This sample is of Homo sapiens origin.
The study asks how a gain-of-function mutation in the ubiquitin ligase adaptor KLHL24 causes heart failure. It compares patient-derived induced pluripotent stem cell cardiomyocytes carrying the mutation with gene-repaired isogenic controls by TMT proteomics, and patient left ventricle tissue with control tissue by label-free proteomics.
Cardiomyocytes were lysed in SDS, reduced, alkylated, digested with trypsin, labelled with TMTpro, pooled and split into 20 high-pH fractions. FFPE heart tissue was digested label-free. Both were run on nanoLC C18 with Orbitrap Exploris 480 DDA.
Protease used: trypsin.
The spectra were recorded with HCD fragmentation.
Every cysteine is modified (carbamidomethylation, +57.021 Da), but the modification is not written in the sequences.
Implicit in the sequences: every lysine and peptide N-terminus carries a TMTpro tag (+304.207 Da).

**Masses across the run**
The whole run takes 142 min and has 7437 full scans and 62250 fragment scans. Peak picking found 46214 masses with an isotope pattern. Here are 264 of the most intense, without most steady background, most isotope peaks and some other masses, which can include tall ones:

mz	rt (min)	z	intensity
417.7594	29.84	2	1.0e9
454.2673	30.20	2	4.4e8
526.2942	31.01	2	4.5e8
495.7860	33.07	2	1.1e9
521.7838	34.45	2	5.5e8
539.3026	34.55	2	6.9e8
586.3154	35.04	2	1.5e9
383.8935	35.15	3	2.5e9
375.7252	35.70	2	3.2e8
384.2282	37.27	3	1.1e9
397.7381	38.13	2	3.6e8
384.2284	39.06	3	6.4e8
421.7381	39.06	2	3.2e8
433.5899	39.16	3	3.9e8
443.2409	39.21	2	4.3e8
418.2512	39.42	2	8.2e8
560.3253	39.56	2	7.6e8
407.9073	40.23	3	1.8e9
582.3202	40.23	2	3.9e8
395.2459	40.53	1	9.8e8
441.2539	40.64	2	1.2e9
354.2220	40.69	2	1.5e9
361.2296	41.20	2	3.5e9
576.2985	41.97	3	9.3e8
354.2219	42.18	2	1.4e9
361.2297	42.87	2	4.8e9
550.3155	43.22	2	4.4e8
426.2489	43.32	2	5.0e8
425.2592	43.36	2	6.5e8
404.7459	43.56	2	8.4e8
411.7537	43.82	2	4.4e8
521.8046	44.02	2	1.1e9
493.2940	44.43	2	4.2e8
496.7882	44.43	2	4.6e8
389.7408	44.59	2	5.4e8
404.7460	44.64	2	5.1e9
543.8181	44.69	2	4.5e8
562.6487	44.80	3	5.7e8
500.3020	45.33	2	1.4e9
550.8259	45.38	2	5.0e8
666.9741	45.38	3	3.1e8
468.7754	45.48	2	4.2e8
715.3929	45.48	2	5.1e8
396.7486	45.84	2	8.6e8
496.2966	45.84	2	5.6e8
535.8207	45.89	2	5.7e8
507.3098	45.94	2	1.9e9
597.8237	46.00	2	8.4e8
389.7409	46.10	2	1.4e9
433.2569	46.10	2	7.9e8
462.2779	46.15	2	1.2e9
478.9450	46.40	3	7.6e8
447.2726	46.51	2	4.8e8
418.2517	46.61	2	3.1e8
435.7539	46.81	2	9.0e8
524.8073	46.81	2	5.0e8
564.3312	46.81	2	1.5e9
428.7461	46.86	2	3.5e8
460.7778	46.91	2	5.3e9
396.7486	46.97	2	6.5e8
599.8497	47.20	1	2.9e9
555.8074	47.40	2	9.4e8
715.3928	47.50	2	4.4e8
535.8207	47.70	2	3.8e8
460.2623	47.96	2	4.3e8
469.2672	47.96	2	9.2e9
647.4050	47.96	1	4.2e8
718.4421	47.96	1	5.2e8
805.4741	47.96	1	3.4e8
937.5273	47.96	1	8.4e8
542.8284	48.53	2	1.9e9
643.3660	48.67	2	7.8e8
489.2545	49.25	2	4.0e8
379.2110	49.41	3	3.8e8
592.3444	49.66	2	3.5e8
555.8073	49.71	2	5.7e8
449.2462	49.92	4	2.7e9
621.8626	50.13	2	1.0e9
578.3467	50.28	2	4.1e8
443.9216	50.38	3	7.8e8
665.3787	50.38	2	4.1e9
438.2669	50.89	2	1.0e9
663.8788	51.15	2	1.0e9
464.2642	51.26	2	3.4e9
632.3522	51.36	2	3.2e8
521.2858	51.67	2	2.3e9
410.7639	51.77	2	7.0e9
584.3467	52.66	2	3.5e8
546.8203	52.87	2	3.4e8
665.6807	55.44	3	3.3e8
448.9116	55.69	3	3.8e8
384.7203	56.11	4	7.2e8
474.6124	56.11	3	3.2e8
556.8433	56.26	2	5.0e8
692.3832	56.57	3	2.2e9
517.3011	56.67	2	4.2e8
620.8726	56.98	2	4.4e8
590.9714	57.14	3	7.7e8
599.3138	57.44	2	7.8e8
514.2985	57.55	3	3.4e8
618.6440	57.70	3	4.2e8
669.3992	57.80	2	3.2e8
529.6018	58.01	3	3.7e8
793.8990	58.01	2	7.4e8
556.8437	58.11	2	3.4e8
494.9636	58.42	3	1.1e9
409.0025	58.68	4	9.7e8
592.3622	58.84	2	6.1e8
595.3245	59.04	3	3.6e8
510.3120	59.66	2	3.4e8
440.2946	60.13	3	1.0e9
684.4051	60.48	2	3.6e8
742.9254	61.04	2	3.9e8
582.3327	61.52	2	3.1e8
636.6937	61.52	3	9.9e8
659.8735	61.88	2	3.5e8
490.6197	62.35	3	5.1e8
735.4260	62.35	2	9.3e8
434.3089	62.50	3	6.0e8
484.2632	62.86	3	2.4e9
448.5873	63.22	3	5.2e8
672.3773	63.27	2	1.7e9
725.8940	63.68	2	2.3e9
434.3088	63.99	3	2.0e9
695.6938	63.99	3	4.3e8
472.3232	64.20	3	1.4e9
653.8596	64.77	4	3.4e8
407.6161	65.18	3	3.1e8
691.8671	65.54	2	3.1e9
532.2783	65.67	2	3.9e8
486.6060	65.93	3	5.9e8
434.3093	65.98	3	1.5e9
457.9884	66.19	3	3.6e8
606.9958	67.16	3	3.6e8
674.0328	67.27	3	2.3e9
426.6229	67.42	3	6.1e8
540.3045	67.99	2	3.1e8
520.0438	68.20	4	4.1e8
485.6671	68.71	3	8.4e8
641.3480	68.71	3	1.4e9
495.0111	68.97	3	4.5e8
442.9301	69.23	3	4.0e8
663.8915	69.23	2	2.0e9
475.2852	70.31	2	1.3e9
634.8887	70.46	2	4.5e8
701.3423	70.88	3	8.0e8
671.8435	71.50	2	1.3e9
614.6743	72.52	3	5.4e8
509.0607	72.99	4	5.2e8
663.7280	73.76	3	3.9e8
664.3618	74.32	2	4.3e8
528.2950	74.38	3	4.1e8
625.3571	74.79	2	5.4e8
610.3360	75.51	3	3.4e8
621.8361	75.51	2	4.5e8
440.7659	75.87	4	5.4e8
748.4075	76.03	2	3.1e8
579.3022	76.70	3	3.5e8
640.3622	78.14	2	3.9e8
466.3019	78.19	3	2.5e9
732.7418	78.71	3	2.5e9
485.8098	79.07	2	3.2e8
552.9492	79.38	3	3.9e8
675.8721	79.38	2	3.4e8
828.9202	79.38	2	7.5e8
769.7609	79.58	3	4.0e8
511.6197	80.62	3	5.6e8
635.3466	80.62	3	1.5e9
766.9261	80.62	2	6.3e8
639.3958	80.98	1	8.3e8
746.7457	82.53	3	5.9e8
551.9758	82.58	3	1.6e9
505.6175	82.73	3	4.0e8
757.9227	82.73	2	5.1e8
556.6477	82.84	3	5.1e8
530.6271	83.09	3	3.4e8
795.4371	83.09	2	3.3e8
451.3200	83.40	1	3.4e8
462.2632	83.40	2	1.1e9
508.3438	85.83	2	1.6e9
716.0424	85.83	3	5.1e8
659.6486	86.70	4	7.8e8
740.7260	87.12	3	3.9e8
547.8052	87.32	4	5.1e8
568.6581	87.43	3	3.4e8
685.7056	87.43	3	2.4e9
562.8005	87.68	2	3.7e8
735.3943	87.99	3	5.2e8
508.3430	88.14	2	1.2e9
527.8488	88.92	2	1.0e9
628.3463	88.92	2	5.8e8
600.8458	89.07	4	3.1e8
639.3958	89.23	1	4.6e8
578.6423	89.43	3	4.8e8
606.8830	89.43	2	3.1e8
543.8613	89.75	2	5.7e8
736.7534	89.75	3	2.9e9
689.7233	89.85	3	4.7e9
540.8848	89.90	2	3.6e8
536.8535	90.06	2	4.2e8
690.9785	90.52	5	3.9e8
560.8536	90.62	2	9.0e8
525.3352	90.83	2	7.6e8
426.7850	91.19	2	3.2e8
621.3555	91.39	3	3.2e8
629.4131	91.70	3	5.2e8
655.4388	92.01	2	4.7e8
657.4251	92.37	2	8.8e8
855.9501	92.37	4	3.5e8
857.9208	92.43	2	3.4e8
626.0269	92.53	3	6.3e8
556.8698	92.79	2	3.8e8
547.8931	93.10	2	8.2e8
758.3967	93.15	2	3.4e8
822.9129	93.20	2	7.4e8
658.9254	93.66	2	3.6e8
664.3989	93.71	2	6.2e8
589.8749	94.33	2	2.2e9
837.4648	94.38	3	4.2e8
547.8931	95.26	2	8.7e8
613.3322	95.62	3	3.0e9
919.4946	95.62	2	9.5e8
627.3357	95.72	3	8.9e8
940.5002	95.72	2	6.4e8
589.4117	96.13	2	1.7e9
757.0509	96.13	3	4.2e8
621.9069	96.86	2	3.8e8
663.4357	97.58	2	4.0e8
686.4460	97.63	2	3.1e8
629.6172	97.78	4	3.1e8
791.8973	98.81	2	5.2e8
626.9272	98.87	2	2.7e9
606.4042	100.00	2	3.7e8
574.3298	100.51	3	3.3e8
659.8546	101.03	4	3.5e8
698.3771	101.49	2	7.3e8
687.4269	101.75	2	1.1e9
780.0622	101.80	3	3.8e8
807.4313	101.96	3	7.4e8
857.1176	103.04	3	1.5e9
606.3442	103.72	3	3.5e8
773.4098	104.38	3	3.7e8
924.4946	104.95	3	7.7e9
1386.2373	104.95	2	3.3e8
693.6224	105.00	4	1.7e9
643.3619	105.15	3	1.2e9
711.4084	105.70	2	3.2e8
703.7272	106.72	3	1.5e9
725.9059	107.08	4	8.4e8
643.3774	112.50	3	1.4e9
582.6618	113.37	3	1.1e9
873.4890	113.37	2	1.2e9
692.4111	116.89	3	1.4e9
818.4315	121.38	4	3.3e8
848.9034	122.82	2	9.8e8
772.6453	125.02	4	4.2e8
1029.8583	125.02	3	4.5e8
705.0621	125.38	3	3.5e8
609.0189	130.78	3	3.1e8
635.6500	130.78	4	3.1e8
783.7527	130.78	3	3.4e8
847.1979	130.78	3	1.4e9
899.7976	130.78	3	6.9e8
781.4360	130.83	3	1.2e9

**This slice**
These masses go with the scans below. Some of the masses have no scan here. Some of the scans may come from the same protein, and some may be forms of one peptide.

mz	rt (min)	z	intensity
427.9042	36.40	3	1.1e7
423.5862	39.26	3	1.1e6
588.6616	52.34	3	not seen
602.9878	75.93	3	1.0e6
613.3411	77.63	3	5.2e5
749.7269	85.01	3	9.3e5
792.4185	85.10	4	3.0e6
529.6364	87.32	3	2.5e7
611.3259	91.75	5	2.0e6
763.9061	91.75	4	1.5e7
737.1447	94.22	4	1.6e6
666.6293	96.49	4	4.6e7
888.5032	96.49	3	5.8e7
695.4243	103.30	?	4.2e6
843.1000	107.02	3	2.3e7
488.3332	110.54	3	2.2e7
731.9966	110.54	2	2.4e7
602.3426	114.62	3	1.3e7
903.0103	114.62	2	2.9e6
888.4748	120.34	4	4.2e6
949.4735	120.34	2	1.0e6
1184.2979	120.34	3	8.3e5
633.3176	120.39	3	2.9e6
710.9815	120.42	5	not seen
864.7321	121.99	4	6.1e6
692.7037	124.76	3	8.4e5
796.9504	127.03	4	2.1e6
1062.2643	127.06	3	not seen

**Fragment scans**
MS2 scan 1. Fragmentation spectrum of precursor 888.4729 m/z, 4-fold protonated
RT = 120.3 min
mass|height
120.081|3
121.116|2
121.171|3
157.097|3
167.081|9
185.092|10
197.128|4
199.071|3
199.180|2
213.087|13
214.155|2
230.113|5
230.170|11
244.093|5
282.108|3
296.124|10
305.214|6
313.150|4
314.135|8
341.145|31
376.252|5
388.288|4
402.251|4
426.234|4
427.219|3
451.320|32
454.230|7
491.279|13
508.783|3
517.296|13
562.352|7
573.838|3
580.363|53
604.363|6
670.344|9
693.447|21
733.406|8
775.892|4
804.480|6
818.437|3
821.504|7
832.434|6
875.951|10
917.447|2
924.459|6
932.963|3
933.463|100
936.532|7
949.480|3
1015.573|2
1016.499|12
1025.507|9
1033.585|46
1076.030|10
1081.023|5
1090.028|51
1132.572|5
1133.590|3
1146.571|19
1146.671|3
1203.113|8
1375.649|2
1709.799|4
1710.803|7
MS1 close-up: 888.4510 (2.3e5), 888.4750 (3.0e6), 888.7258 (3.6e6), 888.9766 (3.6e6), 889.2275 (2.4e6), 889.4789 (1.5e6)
Likeliest peptide: ADLESESFRPNLSDPSELLLPDQIEK (almost certain)
Annotation:
- y1, 451.320
- y2, 580.363
- y3, 693.447
- y4, 821.504
- y5, 936.532
- y6, 1033.585
- y6^2+, 517.296
- y7, 1146.671
- y7^2+, 573.838
- b1, 376.252
- b2, 491.279
- b3, 604.363
- b4, 733.406
- b6, 949.480
- b9^2+, 670.344
- b11^2+, 775.892
- b12^2+, 832.434
- b13^2+, 875.951
- b14^2+, 933.463
- b16^2+, 1025.507
- b17^2+, 1090.028
- b18^2+, 1146.571
- b19^2+, 1203.113
- y2-H2O, 562.352
- y4-NH3, 804.480
- y4-H2O^2+, 402.251
- y6-H2O, 1015.573
- y6-NH3^2+, 508.783
- b14-H2O^2+, 924.459
- b16-H2O^2+, 1016.499
- b17-H2O^2+, 1081.023
- PS-CO internal, 157.097
- PS-H2O internal, 167.081
- PS internal, 185.092
- DP internal, 213.087
- DQ internal, 244.093
- PSE-H2O internal, 296.124
- PSE internal, 314.135
- PDQ internal, 341.145
- PSEL internal, 427.219
- LPDQ internal, 454.230
- imm(F), 120.081
- intact tag, 305.214

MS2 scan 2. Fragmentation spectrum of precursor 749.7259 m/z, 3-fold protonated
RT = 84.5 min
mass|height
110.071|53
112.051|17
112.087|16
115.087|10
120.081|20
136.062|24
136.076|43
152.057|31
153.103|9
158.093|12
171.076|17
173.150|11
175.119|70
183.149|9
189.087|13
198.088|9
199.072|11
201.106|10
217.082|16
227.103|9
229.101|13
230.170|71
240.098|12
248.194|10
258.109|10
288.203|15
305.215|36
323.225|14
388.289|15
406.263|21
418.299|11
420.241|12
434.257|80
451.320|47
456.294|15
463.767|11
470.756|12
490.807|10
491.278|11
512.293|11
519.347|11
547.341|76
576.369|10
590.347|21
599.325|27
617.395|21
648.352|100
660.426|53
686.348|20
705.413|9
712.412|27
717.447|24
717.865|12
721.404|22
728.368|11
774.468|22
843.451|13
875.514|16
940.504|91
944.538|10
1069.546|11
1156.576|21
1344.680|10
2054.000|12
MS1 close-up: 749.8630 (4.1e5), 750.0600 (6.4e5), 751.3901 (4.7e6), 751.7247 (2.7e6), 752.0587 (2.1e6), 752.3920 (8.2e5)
Likeliest peptide: EIIGGTSESEPMLSHTVR (almost certain)
Annotation:
- y1, 175.119
- y4, 512.293
- y5, 599.325
- y6, 712.412
- y7, 843.451
- y8, 940.504
- y8^2+, 470.756
- y9, 1069.546
- y10, 1156.576
- b1, 434.257
- b2, 547.341
- b3, 660.426
- b4, 717.447
- b5, 774.468
- b6, 875.514
- y1-NH3, 158.093
- b7-H2O, 944.538
- a1, 406.263
- a2, 519.347
- TS-H2O internal, 171.076
- TS internal, 189.087
- SE-H2O internal, 199.072
- PM-CO internal, 201.106
- SE internal, 217.082
- EP internal, 227.103
- PM internal, 229.101
- imm(H), 110.071
- imm(R-NH3), 112.087
- intact tag, 305.215

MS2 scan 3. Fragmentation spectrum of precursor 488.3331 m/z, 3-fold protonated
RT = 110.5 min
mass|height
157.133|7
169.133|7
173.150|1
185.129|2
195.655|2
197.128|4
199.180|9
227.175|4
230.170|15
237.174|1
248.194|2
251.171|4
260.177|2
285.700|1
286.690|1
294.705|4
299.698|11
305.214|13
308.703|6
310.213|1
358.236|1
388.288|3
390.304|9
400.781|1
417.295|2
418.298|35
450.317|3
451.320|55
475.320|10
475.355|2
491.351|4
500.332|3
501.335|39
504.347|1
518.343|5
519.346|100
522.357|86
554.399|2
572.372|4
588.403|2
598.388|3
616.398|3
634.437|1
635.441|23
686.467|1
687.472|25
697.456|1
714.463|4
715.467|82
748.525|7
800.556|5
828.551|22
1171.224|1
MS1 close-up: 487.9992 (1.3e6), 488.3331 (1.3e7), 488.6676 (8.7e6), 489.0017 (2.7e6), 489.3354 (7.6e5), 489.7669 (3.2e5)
Likeliest peptide: LTPVLLAK (almost certain)
Annotation:
- y1, 451.320
- y2, 522.357
- y3, 635.441
- y4, 748.525
- b1, 418.298
- b2, 519.346
- b3, 616.398
- b4, 715.467
- b5, 828.551
- y2-H2O, 504.347
- b2-H2O, 501.335
- b3-H2O, 598.388
- b4-H2O, 697.456
- a1, 390.304
- a2, 491.351
- a3, 588.403
- a4, 687.472
- a5, 800.556
- LA-CO internal, 157.133
- PV-CO internal, 169.133
- LA internal, 185.129
- PV internal, 197.128
- LL-CO internal, 199.180
- LL internal, 227.175
- PVL internal, 310.213
- intact tag, 305.214

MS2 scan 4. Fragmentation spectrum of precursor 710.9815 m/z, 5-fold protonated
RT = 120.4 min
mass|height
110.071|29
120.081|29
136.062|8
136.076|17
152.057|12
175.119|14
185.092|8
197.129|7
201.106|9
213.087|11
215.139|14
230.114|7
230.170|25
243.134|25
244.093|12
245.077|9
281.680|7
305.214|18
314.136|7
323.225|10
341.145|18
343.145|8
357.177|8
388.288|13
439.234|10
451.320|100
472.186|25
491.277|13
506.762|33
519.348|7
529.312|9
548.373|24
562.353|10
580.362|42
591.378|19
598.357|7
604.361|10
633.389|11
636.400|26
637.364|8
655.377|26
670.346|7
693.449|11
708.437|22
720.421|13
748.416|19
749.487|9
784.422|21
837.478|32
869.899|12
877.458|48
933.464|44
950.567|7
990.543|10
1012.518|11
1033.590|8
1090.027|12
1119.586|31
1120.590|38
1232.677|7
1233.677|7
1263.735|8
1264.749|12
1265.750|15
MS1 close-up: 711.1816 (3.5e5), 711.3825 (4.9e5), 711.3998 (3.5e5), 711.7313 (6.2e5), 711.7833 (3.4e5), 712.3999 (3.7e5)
The same neutral mass as scan 1, at another charge and at about the same time. Shared peaks include that scan's b3, b9^2+, b14^2+, b17^2+, y1, y2, y3 and y6.
Likeliest peptide: ADLESESFRPNLSDPSELLLPDQIEK (highly likely)
Annotation:
- y1, 451.320
- y2, 580.362
- y3, 693.449
- y6, 1033.590
- b2, 491.277
- b3, 604.361
- b9^2+, 670.346
- b14^2+, 933.464
- b17^2+, 1090.027
- y2-H2O, 562.353
- y2-H2O^2+, 281.680
- PSE internal, 314.136
- PDQ internal, 341.145
- DQI internal, 357.177
- imm(F), 120.081
- intact tag, 305.214
Probably mixed in: TLNDELEIIEGM(+15.99)K, charge 3, m/z 710.39; its peaks: b2 519.348, y2 598.357, b3 633.389, y3 655.377, b4 748.416, y4 784.422, b5 877.458, b6 990.543, b7 1119.586, b8 1232.677

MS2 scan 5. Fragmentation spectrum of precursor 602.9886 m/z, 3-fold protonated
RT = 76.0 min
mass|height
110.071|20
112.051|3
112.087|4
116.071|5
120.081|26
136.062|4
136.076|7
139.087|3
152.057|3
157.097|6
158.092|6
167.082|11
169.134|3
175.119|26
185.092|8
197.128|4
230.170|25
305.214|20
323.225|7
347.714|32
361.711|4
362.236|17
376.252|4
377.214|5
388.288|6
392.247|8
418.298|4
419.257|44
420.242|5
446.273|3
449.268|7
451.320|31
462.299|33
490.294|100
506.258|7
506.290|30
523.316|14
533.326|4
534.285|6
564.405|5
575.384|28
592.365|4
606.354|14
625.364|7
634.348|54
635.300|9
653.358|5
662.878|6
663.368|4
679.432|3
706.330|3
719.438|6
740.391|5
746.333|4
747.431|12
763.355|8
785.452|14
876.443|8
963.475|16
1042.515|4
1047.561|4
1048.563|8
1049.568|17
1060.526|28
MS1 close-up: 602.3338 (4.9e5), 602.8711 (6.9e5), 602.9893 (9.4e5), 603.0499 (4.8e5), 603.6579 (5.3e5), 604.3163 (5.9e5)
Likeliest peptide: SGGQLPSLQEETTR (almost certain)
Annotation:
- y1, 175.119
- y3, 377.214
- y4, 506.258
- y5, 635.300
- y6, 763.355
- y7, 876.443
- y8, 963.475
- y9, 1060.526
- b1, 392.247
- b2, 449.268
- b3, 506.290
- b4, 634.348
- b5, 747.431
- y1-NH3, 158.092
- y6-NH3, 746.333
- y9-H2O, 1042.515
- a4, 606.354
- a5, 719.438
- imm(R-NH3), 112.087
- intact tag, 305.214

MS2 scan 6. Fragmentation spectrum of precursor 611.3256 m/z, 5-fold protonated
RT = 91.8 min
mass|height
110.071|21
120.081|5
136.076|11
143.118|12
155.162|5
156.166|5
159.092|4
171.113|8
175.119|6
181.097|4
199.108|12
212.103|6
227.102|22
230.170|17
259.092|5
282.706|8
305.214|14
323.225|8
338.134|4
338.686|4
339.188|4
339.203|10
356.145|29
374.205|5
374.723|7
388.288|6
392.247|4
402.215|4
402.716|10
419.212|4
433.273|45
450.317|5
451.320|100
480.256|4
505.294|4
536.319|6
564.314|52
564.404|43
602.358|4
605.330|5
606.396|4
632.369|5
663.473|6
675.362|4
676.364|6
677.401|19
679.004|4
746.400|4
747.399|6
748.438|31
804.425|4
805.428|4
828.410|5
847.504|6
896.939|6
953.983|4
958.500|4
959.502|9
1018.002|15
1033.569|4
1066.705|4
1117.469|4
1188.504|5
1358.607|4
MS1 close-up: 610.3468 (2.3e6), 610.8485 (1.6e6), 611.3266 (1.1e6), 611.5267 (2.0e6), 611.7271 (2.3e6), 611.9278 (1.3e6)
Likeliest peptide: QMIAVADENQNHHLEPEEVLK (almost certain)
Annotation:
- y1, 451.320
- y2, 564.404
- y2^2+, 282.706
- y3, 663.473
- b1, 433.273
- b2, 564.314
- b3, 677.401
- b4, 748.438
- b5, 847.504
- b7, 1033.569
- b12^2+, 828.410
- b13^2+, 896.939
- b15^2+, 1018.002
- b15^3+, 679.004
- a2, 536.319
- AV-CO internal, 143.118
- AV internal, 171.113
- EP-CO internal, 199.108
- EP internal, 227.102
- EE internal, 259.092
- EPE-H2O internal, 338.134
- EPE internal, 356.145
- imm(H), 110.071
- intact tag, 305.214

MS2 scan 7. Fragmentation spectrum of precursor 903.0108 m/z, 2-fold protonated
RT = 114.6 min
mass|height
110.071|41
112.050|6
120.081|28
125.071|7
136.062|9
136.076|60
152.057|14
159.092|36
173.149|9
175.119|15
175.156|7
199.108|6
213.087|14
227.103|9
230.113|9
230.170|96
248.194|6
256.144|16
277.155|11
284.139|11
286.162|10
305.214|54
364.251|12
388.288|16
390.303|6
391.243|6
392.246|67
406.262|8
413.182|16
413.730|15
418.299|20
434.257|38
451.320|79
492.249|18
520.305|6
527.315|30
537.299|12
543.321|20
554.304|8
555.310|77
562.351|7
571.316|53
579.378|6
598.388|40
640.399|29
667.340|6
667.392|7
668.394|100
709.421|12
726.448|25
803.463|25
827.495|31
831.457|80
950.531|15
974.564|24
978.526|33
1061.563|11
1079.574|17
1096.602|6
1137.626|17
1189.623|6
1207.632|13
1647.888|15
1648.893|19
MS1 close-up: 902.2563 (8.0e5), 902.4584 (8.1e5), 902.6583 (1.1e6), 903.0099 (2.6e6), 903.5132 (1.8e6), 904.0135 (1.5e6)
Likeliest peptide: SYLYFTQFK (almost certain)
Annotation:
- y1, 451.320
- y2, 598.388
- y3, 726.448
- y4, 827.495
- y5, 974.564
- y6, 1137.626
- b1, 392.246
- b2, 555.310
- b3, 668.394
- b4, 831.457
- b5, 978.526
- b6, 1079.574
- b7, 1207.632
- y3-NH3, 709.421
- b2-H2O, 537.299
- b6-H2O, 1061.563
- b7-H2O, 1189.623
- a1, 364.251
- a2, 527.315
- a3, 640.399
- a4, 803.463
- a5, 950.531
- TQ internal, 230.113
- YL internal, 277.155
- imm(F), 120.081
- imm(Y), 136.076
- intact tag, 305.214

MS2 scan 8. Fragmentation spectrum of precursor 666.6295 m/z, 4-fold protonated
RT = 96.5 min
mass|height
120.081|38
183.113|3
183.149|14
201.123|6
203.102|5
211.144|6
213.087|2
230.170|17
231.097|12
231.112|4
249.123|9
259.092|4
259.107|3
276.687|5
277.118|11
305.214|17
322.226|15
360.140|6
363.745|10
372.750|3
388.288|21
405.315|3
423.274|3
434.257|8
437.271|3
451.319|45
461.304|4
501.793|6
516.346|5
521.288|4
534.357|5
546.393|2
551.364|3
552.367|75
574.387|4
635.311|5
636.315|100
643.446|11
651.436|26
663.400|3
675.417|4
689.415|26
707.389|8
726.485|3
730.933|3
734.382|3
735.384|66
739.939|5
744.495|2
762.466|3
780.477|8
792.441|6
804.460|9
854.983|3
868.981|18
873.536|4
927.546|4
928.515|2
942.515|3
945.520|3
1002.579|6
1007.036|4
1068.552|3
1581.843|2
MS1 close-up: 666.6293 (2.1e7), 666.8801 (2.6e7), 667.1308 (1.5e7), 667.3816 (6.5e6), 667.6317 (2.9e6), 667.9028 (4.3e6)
Likeliest peptide: ESDVPLKTEEFEVTK (almost certain)
Annotation:
- y1, 451.319
- y2, 552.367
- y2^2+, 276.687
- y3, 651.436
- y4, 780.477
- y5, 927.546
- b1, 434.257
- b2, 521.288
- b3, 636.315
- b4, 735.384
- b6, 945.520
- b7^2+, 689.415
- b8^2+, 739.939
- b9^2+, 804.460
- b10^2+, 868.981
- b11^2+, 942.515
- b12^2+, 1007.036
- y2-H2O, 534.357
- y4-H2O, 762.466
- b8-H2O^2+, 730.933
- a4, 707.389
- VT-H2O internal, 183.113
- PL-CO internal, 183.149
- VT internal, 201.123
- TE-CO internal, 203.102
- PL internal, 211.144
- TE-H2O internal, 213.087
- TE internal, 231.097
- EF-CO internal, 249.123
- EE internal, 259.092
- EF-H2O internal, 259.107
- EF internal, 277.118
- TEE internal, 360.140
- LK internal, 546.393
- PLK internal, 643.446
- KTE internal, 663.400
- PLKT internal, 744.495
- KTEE internal, 792.441
- PLKTE internal, 873.536
- PLKTEE internal, 1002.579
- imm(F), 120.081
- intact tag, 305.214

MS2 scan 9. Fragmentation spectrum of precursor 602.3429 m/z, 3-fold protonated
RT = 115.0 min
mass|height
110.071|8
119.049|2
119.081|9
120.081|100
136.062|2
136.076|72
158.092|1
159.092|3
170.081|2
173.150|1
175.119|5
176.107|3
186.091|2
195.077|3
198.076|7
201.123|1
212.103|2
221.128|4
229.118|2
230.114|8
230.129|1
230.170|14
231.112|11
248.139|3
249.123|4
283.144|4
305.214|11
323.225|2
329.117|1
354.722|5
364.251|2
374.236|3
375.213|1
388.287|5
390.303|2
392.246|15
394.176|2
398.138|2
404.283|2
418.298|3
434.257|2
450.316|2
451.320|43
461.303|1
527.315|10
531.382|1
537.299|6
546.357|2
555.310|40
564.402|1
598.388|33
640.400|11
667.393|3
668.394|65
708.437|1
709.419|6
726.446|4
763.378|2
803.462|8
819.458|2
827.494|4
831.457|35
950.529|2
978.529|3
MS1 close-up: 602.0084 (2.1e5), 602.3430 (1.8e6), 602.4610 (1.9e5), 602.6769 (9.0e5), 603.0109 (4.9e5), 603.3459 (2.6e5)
Same neutral mass as scan 7, in a different charge state and at about the same time. Shared peaks include that scan's b2, b3, b4, b5, y1, y2, y3 and y4.
Likeliest peptide: SYLYFTQFK (almost certain)
Annotation:
- y1, 451.320
- y2, 598.388
- y3, 726.446
- y4, 827.494
- b1, 392.246
- b2, 555.310
- b3, 668.394
- b4, 831.457
- b5, 978.529
- y3-H2O, 708.437
- y3-NH3, 709.419
- b2-H2O, 537.299
- a1, 364.251
- a2, 527.315
- a3, 640.400
- a4, 803.462
- a5, 950.529
- TQ-H2O internal, 212.103
- FT-CO internal, 221.128
- TQ internal, 230.114
- FT-H2O internal, 231.112
- FT internal, 249.123
- imm(F), 120.081
- imm(Y), 136.076
- intact tag, 305.214

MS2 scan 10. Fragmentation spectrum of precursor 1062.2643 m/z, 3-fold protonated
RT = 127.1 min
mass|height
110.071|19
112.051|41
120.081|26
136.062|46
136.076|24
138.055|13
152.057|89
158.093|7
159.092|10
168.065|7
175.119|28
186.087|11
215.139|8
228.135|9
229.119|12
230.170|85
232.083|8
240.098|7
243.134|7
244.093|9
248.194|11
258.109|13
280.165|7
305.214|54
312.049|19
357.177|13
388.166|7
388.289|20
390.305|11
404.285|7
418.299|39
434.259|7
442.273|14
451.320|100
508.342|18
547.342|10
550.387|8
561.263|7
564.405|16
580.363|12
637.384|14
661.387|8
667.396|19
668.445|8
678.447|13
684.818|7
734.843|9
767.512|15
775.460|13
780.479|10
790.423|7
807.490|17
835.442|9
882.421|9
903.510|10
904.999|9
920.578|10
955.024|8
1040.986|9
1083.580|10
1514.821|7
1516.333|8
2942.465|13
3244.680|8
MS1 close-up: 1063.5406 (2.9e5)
Likeliest peptide: LNEELKVDEETQEVLENLK (almost certain)
Annotation:
- y1, 451.320
- y2, 564.405
- y3, 678.447
- y4, 807.490
- y5, 920.578
- b1, 418.299
- b3, 661.387
- b4, 790.423
- b5, 903.510
- b8^2+, 775.460
- b11^2+, 955.024
- b13^2+, 1083.580
- a1, 390.305
- QEV internal, 357.177
- intact tag, 305.214

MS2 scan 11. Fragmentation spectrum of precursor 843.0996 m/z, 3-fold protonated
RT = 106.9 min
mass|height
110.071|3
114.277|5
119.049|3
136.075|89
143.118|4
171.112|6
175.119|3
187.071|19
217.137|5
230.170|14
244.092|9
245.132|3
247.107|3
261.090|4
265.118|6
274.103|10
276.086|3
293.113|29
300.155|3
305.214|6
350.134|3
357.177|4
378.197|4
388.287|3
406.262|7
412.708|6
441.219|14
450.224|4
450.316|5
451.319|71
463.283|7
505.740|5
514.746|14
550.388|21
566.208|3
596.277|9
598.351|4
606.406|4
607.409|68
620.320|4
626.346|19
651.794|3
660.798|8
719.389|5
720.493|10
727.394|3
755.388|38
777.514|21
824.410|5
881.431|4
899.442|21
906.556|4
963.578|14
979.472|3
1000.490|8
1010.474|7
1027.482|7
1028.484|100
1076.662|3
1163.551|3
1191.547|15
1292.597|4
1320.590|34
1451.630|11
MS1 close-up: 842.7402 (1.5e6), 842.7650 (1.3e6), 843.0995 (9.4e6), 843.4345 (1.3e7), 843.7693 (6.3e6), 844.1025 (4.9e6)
Likeliest peptide: TGYESGEYEMLGEGLGVK (almost certain)
Annotation:
- y1, 451.319
- y2, 550.388
- y3, 607.409
- y4, 720.493
- y5, 777.514
- y6, 906.556
- y7, 963.578
- y8, 1076.662
- b1, 406.262
- b2, 463.283
- b3, 626.346
- b4, 755.388
- b6, 899.442
- b7, 1028.484
- b8, 1191.547
- b9, 1320.590
- b10, 1451.630
- b5-H2O, 824.410
- b6-H2O, 881.431
- b7-H2O, 1010.474
- a3, 598.351
- a4, 727.394
- a7, 1000.490
- a8, 1163.551
- a9, 1292.597
- LG-CO internal, 143.118
- LG internal, 171.112
- GE internal, 187.071
- ML-CO internal, 217.137
- GEG internal, 244.092
- ML internal, 245.132
- EM internal, 261.090
- YE-CO internal, 265.118
- ESG internal, 274.103
- YE internal, 293.113
- LGE internal, 300.155
- GYE internal, 350.134
- LGEG internal, 357.177
- imm(Y), 136.075
- intact tag, 305.214

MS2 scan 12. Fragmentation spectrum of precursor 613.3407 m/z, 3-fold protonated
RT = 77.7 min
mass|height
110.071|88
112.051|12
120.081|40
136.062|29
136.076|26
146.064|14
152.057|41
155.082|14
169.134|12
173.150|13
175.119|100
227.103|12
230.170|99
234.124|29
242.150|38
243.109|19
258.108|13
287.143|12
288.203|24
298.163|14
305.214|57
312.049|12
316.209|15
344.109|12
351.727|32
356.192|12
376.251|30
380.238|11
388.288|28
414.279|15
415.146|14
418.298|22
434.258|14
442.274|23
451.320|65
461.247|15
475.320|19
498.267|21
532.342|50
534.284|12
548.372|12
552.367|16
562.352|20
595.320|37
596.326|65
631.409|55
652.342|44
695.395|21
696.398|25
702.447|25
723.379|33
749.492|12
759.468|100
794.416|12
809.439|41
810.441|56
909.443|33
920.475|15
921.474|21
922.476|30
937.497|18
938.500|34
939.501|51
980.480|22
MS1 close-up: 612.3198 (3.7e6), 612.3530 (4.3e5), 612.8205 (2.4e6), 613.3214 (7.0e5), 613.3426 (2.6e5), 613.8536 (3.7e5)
Likeliest peptide: AVGVAGVAGEAGPPPER (almost certain)
Annotation:
- y1, 175.119
- y4, 498.267
- y5, 595.320
- y5^2+, 298.163
- y6, 652.342
- y7, 723.379
- y9, 909.443
- y10, 980.480
- b1, 376.251
- b2, 475.320
- b3, 532.342
- b4, 631.409
- b5, 702.447
- b6, 759.468
- AGE internal, 258.108
- intact tag, 305.214

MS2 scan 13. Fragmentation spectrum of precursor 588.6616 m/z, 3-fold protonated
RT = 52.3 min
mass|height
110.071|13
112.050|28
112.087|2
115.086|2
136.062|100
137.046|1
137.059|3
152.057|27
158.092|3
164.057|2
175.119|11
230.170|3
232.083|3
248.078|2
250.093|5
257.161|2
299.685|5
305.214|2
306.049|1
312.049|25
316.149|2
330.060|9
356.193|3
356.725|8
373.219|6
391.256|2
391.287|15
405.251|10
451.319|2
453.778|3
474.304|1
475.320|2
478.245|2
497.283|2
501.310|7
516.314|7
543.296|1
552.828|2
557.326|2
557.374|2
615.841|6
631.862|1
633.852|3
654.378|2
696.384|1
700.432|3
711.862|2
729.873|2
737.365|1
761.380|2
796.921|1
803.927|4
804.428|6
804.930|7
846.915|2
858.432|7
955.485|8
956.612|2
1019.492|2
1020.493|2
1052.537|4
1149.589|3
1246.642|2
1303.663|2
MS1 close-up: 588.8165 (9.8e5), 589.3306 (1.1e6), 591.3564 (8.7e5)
Likeliest peptide: RGPPPPPTASEPTR (almost certain)
Annotation:
- y1, 175.119
- y3, 373.219
- y7, 761.380
- y8, 858.432
- y9, 955.485
- y9^2+, 478.245
- y10, 1052.537
- y11, 1149.589
- y12, 1246.642
- y13, 1303.663
- b4^2+, 356.725
- b5^2+, 405.251
- b6^2+, 453.778
- b8^2+, 552.828
- b10^2+, 631.862
- b11^2+, 696.384
- y1-NH3, 158.092
- y3-NH3, 356.193
- b2-NH3, 501.310
- b3-NH3^2+, 299.685
- imm(R-NH3), 112.087
- intact tag, 305.214

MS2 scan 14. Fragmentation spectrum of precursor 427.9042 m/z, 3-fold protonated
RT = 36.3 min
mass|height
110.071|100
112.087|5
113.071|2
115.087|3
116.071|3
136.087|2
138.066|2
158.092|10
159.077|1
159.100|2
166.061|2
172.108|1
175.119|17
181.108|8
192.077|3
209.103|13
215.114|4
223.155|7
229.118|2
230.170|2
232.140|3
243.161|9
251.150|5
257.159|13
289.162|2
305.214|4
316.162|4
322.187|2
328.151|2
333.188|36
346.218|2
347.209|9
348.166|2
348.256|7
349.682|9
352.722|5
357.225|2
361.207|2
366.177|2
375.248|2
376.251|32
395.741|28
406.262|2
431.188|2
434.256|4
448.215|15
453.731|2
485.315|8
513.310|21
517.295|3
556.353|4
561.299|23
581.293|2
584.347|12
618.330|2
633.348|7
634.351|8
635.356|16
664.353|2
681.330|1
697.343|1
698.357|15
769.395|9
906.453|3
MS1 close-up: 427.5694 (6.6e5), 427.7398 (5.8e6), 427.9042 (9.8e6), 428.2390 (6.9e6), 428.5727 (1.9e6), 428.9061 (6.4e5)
Likeliest peptide: AHAHLDTGR (almost certain)
Annotation:
- y1, 175.119
- y2, 232.140
- y3, 333.188
- y4, 448.215
- y5, 561.299
- y6, 698.357
- y6^2+, 349.682
- y7, 769.395
- y8, 906.453
- y8^2+, 453.731
- b1, 376.251
- b2, 513.310
- b2^2+, 257.159
- b3, 584.347
- b4^2+, 361.207
- y1-NH3, 158.092
- y2-NH3, 215.114
- y3-NH3, 316.162
- y4-NH3, 431.188
- y6-NH3, 681.330
- a1, 348.256
- a2, 485.315
- a3, 556.353
- TG internal, 159.077
- HA-CO internal, 181.108
- HA internal, 209.103
- HL-CO internal, 223.155
- LD internal, 229.118
- HL internal, 251.150
- AHL internal, 322.187
- HLD internal, 366.177
- imm(H), 110.071
- imm(R-NH3), 112.087
- intact tag, 305.214

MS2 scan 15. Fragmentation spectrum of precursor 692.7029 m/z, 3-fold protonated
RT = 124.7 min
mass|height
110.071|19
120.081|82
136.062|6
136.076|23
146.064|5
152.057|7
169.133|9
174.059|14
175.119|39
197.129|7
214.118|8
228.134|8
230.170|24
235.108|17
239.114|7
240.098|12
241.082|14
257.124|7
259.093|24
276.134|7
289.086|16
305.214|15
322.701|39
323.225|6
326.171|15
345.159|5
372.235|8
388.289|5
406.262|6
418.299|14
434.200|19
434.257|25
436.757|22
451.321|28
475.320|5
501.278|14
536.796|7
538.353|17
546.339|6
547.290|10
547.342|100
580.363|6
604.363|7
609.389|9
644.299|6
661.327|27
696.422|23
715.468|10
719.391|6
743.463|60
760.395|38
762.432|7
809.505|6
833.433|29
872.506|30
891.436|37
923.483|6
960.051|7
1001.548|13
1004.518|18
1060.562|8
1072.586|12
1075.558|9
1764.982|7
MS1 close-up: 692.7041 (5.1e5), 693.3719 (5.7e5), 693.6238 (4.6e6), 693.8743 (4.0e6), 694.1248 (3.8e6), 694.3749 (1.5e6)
Likeliest peptide: ELPVEEALMVNLGSDR (almost certain)
Annotation:
- y1, 175.119
- y4, 434.200
- y6, 661.327
- y7, 760.395
- y8, 891.436
- y9, 1004.518
- y10, 1075.558
- b1, 434.257
- b2, 547.342
- b4, 743.463
- b5, 872.506
- b6, 1001.548
- b7, 1072.586
- y6-NH3, 644.299
- a1, 406.262
- a4, 715.468
- PV-CO internal, 169.133
- PV internal, 197.129
- VN internal, 214.118
- NL internal, 228.134
- EE-H2O internal, 241.082
- EE internal, 259.093
- PVE internal, 326.171
- MVN internal, 345.159
- intact tag, 305.214
Probably mixed in: LGEDNINVVEGNEQFISASK, charge 4, m/z 693.62; its peaks: y1 451.321, b2 475.320, y2 538.353, b3 604.363, y3 609.389, y4 696.422, b4 719.391, y5 809.505, b5 833.433, b7 1060.562

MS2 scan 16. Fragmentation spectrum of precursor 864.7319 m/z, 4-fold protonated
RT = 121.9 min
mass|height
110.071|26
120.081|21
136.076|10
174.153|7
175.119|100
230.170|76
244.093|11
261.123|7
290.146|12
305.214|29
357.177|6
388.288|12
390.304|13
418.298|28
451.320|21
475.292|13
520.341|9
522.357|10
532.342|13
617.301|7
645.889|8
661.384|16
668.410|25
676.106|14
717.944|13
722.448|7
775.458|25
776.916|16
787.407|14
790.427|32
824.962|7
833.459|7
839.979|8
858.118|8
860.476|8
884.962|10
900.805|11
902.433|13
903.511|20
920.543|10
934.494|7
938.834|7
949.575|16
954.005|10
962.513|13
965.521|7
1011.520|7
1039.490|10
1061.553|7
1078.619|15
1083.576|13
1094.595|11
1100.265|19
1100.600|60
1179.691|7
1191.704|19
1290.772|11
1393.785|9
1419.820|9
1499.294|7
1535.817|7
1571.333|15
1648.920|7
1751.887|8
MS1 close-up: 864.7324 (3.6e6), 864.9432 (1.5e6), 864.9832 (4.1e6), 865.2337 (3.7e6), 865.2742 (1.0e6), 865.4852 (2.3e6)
Relative to scan 10, the neutral mass is about 271.13 Da heavier. The peaks in common include that scan's b1, b3, b4, b5, b8^2+ and b13^2+. Moved by the same mass: scan 10's y1 to 722.448 (y3 here), y3 to 949.575 (y5 here), y4 to 1078.619 (y6 here), y5 to 1191.704 (y7 here).
Likeliest peptide: LNEELKVDEETQEVLENLKDR (almost certain)
Annotation:
- y1, 175.119
- y2, 290.146
- y3, 722.448
- y5, 949.575
- y5^2+, 475.292
- y6, 1078.619
- y7, 1191.704
- y8, 1290.772
- y8^2+, 645.889
- y9, 1419.820
- y11, 1648.920
- y11^2+, 824.962
- y13^2+, 954.005
- y14^2+, 1011.520
- b1, 418.298
- b2, 532.342
- b3, 661.384
- b4, 790.427
- b5, 903.511
- b6^2+, 668.410
- b7^2+, 717.944
- b8^2+, 775.458
- b9^2+, 839.979
- b13^2+, 1083.576
- b20^3+, 1094.595
- a1, 390.304
- prec-NH3^4+, 860.476
- NE internal, 244.093
- QEV internal, 357.177
- intact tag, 305.214

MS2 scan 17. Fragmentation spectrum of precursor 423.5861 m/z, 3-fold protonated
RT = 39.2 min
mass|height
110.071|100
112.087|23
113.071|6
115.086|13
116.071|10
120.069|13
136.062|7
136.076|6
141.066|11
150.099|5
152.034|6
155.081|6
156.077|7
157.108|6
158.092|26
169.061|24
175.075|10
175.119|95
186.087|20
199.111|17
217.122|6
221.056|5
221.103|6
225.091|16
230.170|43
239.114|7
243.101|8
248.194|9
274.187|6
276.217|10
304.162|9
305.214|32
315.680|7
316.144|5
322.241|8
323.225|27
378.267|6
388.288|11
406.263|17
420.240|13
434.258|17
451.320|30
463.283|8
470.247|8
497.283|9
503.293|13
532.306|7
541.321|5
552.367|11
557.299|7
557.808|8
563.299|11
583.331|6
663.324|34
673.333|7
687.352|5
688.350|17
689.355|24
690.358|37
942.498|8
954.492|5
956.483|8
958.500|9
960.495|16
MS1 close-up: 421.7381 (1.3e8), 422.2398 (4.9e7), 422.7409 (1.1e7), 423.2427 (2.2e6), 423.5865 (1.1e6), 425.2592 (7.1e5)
Likeliest peptide: unassigned

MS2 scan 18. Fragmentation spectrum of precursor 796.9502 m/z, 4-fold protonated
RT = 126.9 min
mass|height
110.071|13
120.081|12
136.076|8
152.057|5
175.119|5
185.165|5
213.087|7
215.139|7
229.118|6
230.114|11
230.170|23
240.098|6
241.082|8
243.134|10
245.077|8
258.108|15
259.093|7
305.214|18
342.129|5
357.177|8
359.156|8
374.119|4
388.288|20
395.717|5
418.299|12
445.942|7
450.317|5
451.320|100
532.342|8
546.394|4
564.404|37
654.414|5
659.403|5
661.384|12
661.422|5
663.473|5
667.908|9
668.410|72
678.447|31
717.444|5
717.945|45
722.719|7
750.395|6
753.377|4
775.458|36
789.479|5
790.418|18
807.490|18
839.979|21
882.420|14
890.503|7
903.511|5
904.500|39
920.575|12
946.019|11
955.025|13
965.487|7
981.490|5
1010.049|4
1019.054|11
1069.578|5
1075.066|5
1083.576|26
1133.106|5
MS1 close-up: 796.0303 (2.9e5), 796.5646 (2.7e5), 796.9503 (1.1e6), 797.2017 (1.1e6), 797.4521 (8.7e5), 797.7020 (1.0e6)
Same neutral mass as scan 10, at another charge and at about the same time. The peaks in common include scan 10's b8^2+, b11^2+, b13^2+, y1, y2, y3, y4 and y5.
Likeliest peptide: LNEELKVDEETQEVLENLK (almost certain)
Annotation:
- y1, 451.320
- y2, 564.404
- y3, 678.447
- y4, 807.490
- y5, 920.575
- b1, 418.299
- b2, 532.342
- b3, 661.384
- b5, 903.511
- b6^2+, 668.410
- b7^2+, 717.945
- b8^2+, 775.458
- b9^2+, 839.979
- b10^2+, 904.500
- b11^2+, 955.025
- b12^2+, 1019.054
- b13^2+, 1083.576
- b14^2+, 1133.106
- y2-H2O, 546.394
- y3-NH3, 661.422
- y4-H2O, 789.479
- b6-H2O^2+, 659.403
- b11-H2O^2+, 946.019
- b12-H2O^2+, 1010.049
- b13-NH3^2+, 1075.066
- EL-CO internal, 215.139
- EV internal, 229.118
- TQ internal, 230.114
- QE-H2O internal, 240.098
- EE-H2O internal, 241.082
- EL internal, 243.134
- DE internal, 245.077
- QE internal, 258.108
- EE internal, 259.093
- QEV internal, 357.177
- ETQ internal, 359.156
- DEE internal, 374.119
- intact tag, 305.214

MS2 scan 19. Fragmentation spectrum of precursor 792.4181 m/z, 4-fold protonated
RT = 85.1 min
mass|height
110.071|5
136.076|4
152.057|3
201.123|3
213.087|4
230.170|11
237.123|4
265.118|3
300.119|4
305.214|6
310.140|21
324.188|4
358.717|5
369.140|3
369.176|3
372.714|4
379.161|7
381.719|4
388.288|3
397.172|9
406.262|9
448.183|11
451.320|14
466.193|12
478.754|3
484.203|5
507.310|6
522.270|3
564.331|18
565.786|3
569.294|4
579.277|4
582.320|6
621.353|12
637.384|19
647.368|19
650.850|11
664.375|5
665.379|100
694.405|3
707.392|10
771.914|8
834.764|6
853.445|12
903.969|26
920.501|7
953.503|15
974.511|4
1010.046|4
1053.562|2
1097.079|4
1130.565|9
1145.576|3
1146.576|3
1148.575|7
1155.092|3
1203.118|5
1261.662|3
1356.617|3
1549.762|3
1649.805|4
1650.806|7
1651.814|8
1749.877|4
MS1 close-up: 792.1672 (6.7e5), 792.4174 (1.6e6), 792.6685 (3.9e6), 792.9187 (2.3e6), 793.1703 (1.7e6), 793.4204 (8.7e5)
Likeliest peptide: TTGTPPDSSLVTYELHSRPEQDK (almost certain)
Annotation:
- y1, 451.320
- y3, 694.405
- y5, 920.501
- y7^2+, 582.320
- y8^2+, 650.850
- y9^2+, 707.392
- y10^2+, 771.914
- y11^2+, 853.445
- y11^3+, 569.294
- y12^2+, 903.969
- y13^2+, 953.503
- y14^2+, 1010.046
- y15^2+, 1053.562
- y16^2+, 1097.079
- y18^2+, 1203.118
- y19^3+, 834.764
- b1, 406.262
- b2, 507.310
- b3, 564.331
- b4, 665.379
- b7, 974.511
- b9, 1148.575
- b10, 1261.662
- y17-H2O^2+, 1145.576
- b4-H2O, 647.368
- b9-H2O, 1130.565
- a4, 637.384
- SL internal, 201.123
- PD internal, 213.087
- TY-CO internal, 237.123
- TY internal, 265.118
- PDS internal, 300.119
- PPD internal, 310.140
- PPDS internal, 397.172
- PPDSS internal, 484.203
- imm(H), 110.071
- imm(Y), 136.076
- intact tag, 305.214

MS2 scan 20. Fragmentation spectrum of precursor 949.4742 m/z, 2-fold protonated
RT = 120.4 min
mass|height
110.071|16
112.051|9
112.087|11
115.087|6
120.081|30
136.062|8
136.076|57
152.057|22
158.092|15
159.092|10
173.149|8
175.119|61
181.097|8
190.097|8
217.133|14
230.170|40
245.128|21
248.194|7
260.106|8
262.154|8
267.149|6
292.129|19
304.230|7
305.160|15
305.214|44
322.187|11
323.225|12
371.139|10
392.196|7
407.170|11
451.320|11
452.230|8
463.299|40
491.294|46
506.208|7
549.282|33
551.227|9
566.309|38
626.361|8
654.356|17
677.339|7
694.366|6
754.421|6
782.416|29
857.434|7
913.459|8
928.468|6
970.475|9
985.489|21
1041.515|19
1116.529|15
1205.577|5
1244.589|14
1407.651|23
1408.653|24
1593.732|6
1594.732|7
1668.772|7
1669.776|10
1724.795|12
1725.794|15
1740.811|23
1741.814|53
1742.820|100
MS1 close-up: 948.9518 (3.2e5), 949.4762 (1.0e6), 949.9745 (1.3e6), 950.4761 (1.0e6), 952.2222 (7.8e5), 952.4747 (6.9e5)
Likeliest peptide: WYQMGAYQPFFR (almost certain)
Annotation:
- y1, 175.119
- y2, 322.187
- y4, 566.309
- y5, 694.366
- y6, 857.434
- y7, 928.468
- y8, 985.489
- y9, 1116.529
- y10, 1244.589
- y11, 1407.651
- b1, 491.294
- b2, 654.356
- b3, 782.416
- b4, 913.459
- b5, 970.475
- b6, 1041.515
- y1-NH3, 158.092
- y2-NH3, 305.160
- y3-NH3, 452.230
- y4-NH3, 549.282
- y5-NH3, 677.339
- a1, 463.299
- a2, 626.361
- a3, 754.421
- PF-CO internal, 217.133
- PF internal, 245.128
- QM internal, 260.106
- YQ internal, 292.129
- PFF internal, 392.196
- imm(R-NH3), 112.087
- imm(F), 120.081
- imm(Y), 136.076
- imm(W), 159.092
- intact tag, 305.214
- y11 iso1, 1408.653

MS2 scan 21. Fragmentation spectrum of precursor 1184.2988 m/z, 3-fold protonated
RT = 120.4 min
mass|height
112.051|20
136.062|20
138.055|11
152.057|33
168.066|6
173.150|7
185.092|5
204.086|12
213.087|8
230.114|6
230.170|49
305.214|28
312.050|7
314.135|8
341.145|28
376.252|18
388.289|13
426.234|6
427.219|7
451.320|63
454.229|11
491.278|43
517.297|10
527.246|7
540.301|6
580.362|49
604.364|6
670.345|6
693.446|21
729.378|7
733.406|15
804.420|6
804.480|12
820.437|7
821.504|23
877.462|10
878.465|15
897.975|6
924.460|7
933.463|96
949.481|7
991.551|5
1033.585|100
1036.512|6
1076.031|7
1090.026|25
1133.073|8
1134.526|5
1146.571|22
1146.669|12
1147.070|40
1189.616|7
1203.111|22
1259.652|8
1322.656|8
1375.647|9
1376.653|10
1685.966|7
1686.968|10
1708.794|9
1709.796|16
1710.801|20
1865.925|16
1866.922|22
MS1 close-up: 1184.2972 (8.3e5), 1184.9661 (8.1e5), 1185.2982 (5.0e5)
Same neutral mass as scan 4, in a different charge state and at about the same time. Shared peaks include that scan's b3, b9^2+, b14^2+, b17^2+, y1, y2, y3 and y6.
Likeliest peptide: ADLESESFRPNLSDPSELLLPDQIEK (almost certain)
Annotation:
- y1, 451.320
- y2, 580.362
- y3, 693.446
- y4, 821.504
- y6, 1033.585
- y6^2+, 517.297
- y7, 1146.669
- y12, 1685.966
- b1, 376.252
- b2, 491.278
- b3, 604.364
- b4, 733.406
- b5, 820.437
- b6, 949.481
- b7, 1036.512
- b9^2+, 670.345
- b14, 1865.925
- b14^2+, 933.463
- b17^2+, 1090.026
- b18^2+, 1146.571
- b19^2+, 1203.111
- b20^2+, 1259.652
- y4-NH3, 804.480
- b9-NH3, 1322.656
- b14-H2O^2+, 924.460
- PS internal, 185.092
- DP internal, 213.087
- PSE internal, 314.135
- PDQ internal, 341.145
- PSEL internal, 427.219
- LPDQ internal, 454.229
- PNLSD internal, 527.246
- PSELL internal, 540.301
- intact tag, 305.214
- b18^2+ iso1, 1147.070
- y12 iso1, 1686.968
- b14 iso1, 1866.922

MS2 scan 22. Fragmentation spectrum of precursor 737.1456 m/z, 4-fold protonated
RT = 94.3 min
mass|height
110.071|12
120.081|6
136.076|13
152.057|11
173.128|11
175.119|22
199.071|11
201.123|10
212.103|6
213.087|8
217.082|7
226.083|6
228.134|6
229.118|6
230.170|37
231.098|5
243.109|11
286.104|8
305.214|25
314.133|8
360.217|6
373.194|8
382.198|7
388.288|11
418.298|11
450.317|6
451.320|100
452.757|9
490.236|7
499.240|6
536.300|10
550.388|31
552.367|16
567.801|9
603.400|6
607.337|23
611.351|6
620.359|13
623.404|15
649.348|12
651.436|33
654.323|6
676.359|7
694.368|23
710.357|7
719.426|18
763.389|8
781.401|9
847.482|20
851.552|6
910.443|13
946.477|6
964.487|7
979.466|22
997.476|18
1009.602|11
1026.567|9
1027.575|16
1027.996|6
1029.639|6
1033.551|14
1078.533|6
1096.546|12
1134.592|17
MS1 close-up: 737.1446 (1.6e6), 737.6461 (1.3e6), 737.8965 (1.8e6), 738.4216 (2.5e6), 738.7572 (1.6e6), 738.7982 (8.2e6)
Likeliest peptide: SSGASSESVQTVNQAEVESLTVK (almost certain)
Annotation:
- y1, 451.320
- y2, 550.388
- y3, 651.436
- y5, 851.552
- b3, 536.300
- b4, 607.337
- b5, 694.368
- b6, 781.401
- b7, 910.443
- b8, 997.476
- b9, 1096.546
- b5-H2O, 676.359
- b6-H2O, 763.389
- b8-H2O, 979.466
- b9-H2O, 1078.533
- intact tag, 305.214

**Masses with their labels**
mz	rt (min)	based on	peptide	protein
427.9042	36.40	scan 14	AHAHLDTGR	GANAB
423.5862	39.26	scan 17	unknown	-
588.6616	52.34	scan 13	RGPPPPPTASEPTR	TCERG1
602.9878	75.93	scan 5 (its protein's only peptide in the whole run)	SGGQLPSLQEETTR	FAM171A1 (rests on one peptide)
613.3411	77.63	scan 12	AVGVAGVAGEAGPPPER	DENND2B
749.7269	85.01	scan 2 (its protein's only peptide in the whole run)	EIIGGTSESEPMLSHTVR	OBI1 (rests on one peptide)
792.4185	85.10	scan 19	TTGTPPDSSLVTYELHSRPEQDK	DCTN2
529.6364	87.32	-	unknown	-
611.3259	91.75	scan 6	QMIAVADENQNHHLEPEEVLK	SDF4
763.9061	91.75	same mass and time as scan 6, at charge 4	QMIAVADENQNHHLEPEEVLK	SDF4
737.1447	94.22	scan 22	SSGASSESVQTVNQAEVESLTVK	OXR1
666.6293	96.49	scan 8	ESDVPLKTEEFEVTK	MYDGF
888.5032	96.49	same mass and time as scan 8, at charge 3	ESDVPLKTEEFEVTK	MYDGF
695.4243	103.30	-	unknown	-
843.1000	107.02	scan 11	TGYESGEYEMLGEGLGVK	DCTN2
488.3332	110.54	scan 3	LTPVLLAK	DCTN2
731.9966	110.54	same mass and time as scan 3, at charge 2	LTPVLLAK	DCTN2
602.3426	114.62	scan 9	SYLYFTQFK	MYDGF
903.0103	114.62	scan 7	SYLYFTQFK	MYDGF
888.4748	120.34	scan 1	ADLESESFRPNLSDPSELLLPDQIEK	OXR1
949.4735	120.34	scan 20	WYQMGAYQPFFR	GANAB
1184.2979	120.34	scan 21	ADLESESFRPNLSDPSELLLPDQIEK	OXR1
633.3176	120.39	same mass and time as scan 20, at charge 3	WYQMGAYQPFFR	GANAB
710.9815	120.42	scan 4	ADLESESFRPNLSDPSELLLPDQIEK	OXR1
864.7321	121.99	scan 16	LNEELKVDEETQEVLENLKDR	SDF4
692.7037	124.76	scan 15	ELPVEEALMVNLGSDR	DENND2B
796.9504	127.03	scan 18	LNEELKVDEETQEVLENLK	SDF4
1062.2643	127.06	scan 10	LNEELKVDEETQEVLENLK	SDF4

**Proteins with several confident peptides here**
- Scans 1, 4, 21 and 22: 2 peptides of Oxidation resistance protein 1 (OXR1, Q8N573). These scans cover residues 363-385 and 697-722 of its 874 residues.
- Scans 3, 11 and 19: 3 peptides of Dynactin subunit 2 (DCTN2, Q13561). These scans cover residues 79-96, 133-140 and 195-217 of its 401 residues.
- Scans 6, 10, 16 and 18: 3 peptides of 45 kDa calcium-binding protein (SDF4, Q9BRK5). These scans cover residues 183-203 and 321-341 of its 362 residues.
- Scans 7, 8 and 9: 2 peptides of Myeloid-derived growth factor (MYDGF, Q969H8). These scans cover residues 101-109 and 131-145 of its 173 residues.
- Scans 12 and 15: 2 peptides of DENN domain-containing protein 2B (DENND2B, P78524). These scans cover residues 338-354 and 961-976 of its 1137 residues.
- Scans 14 and 20: 2 peptides of Neutral alpha-glucosidase AB (GANAB, Q14697). These scans cover residues 663-683 of its 944 residues.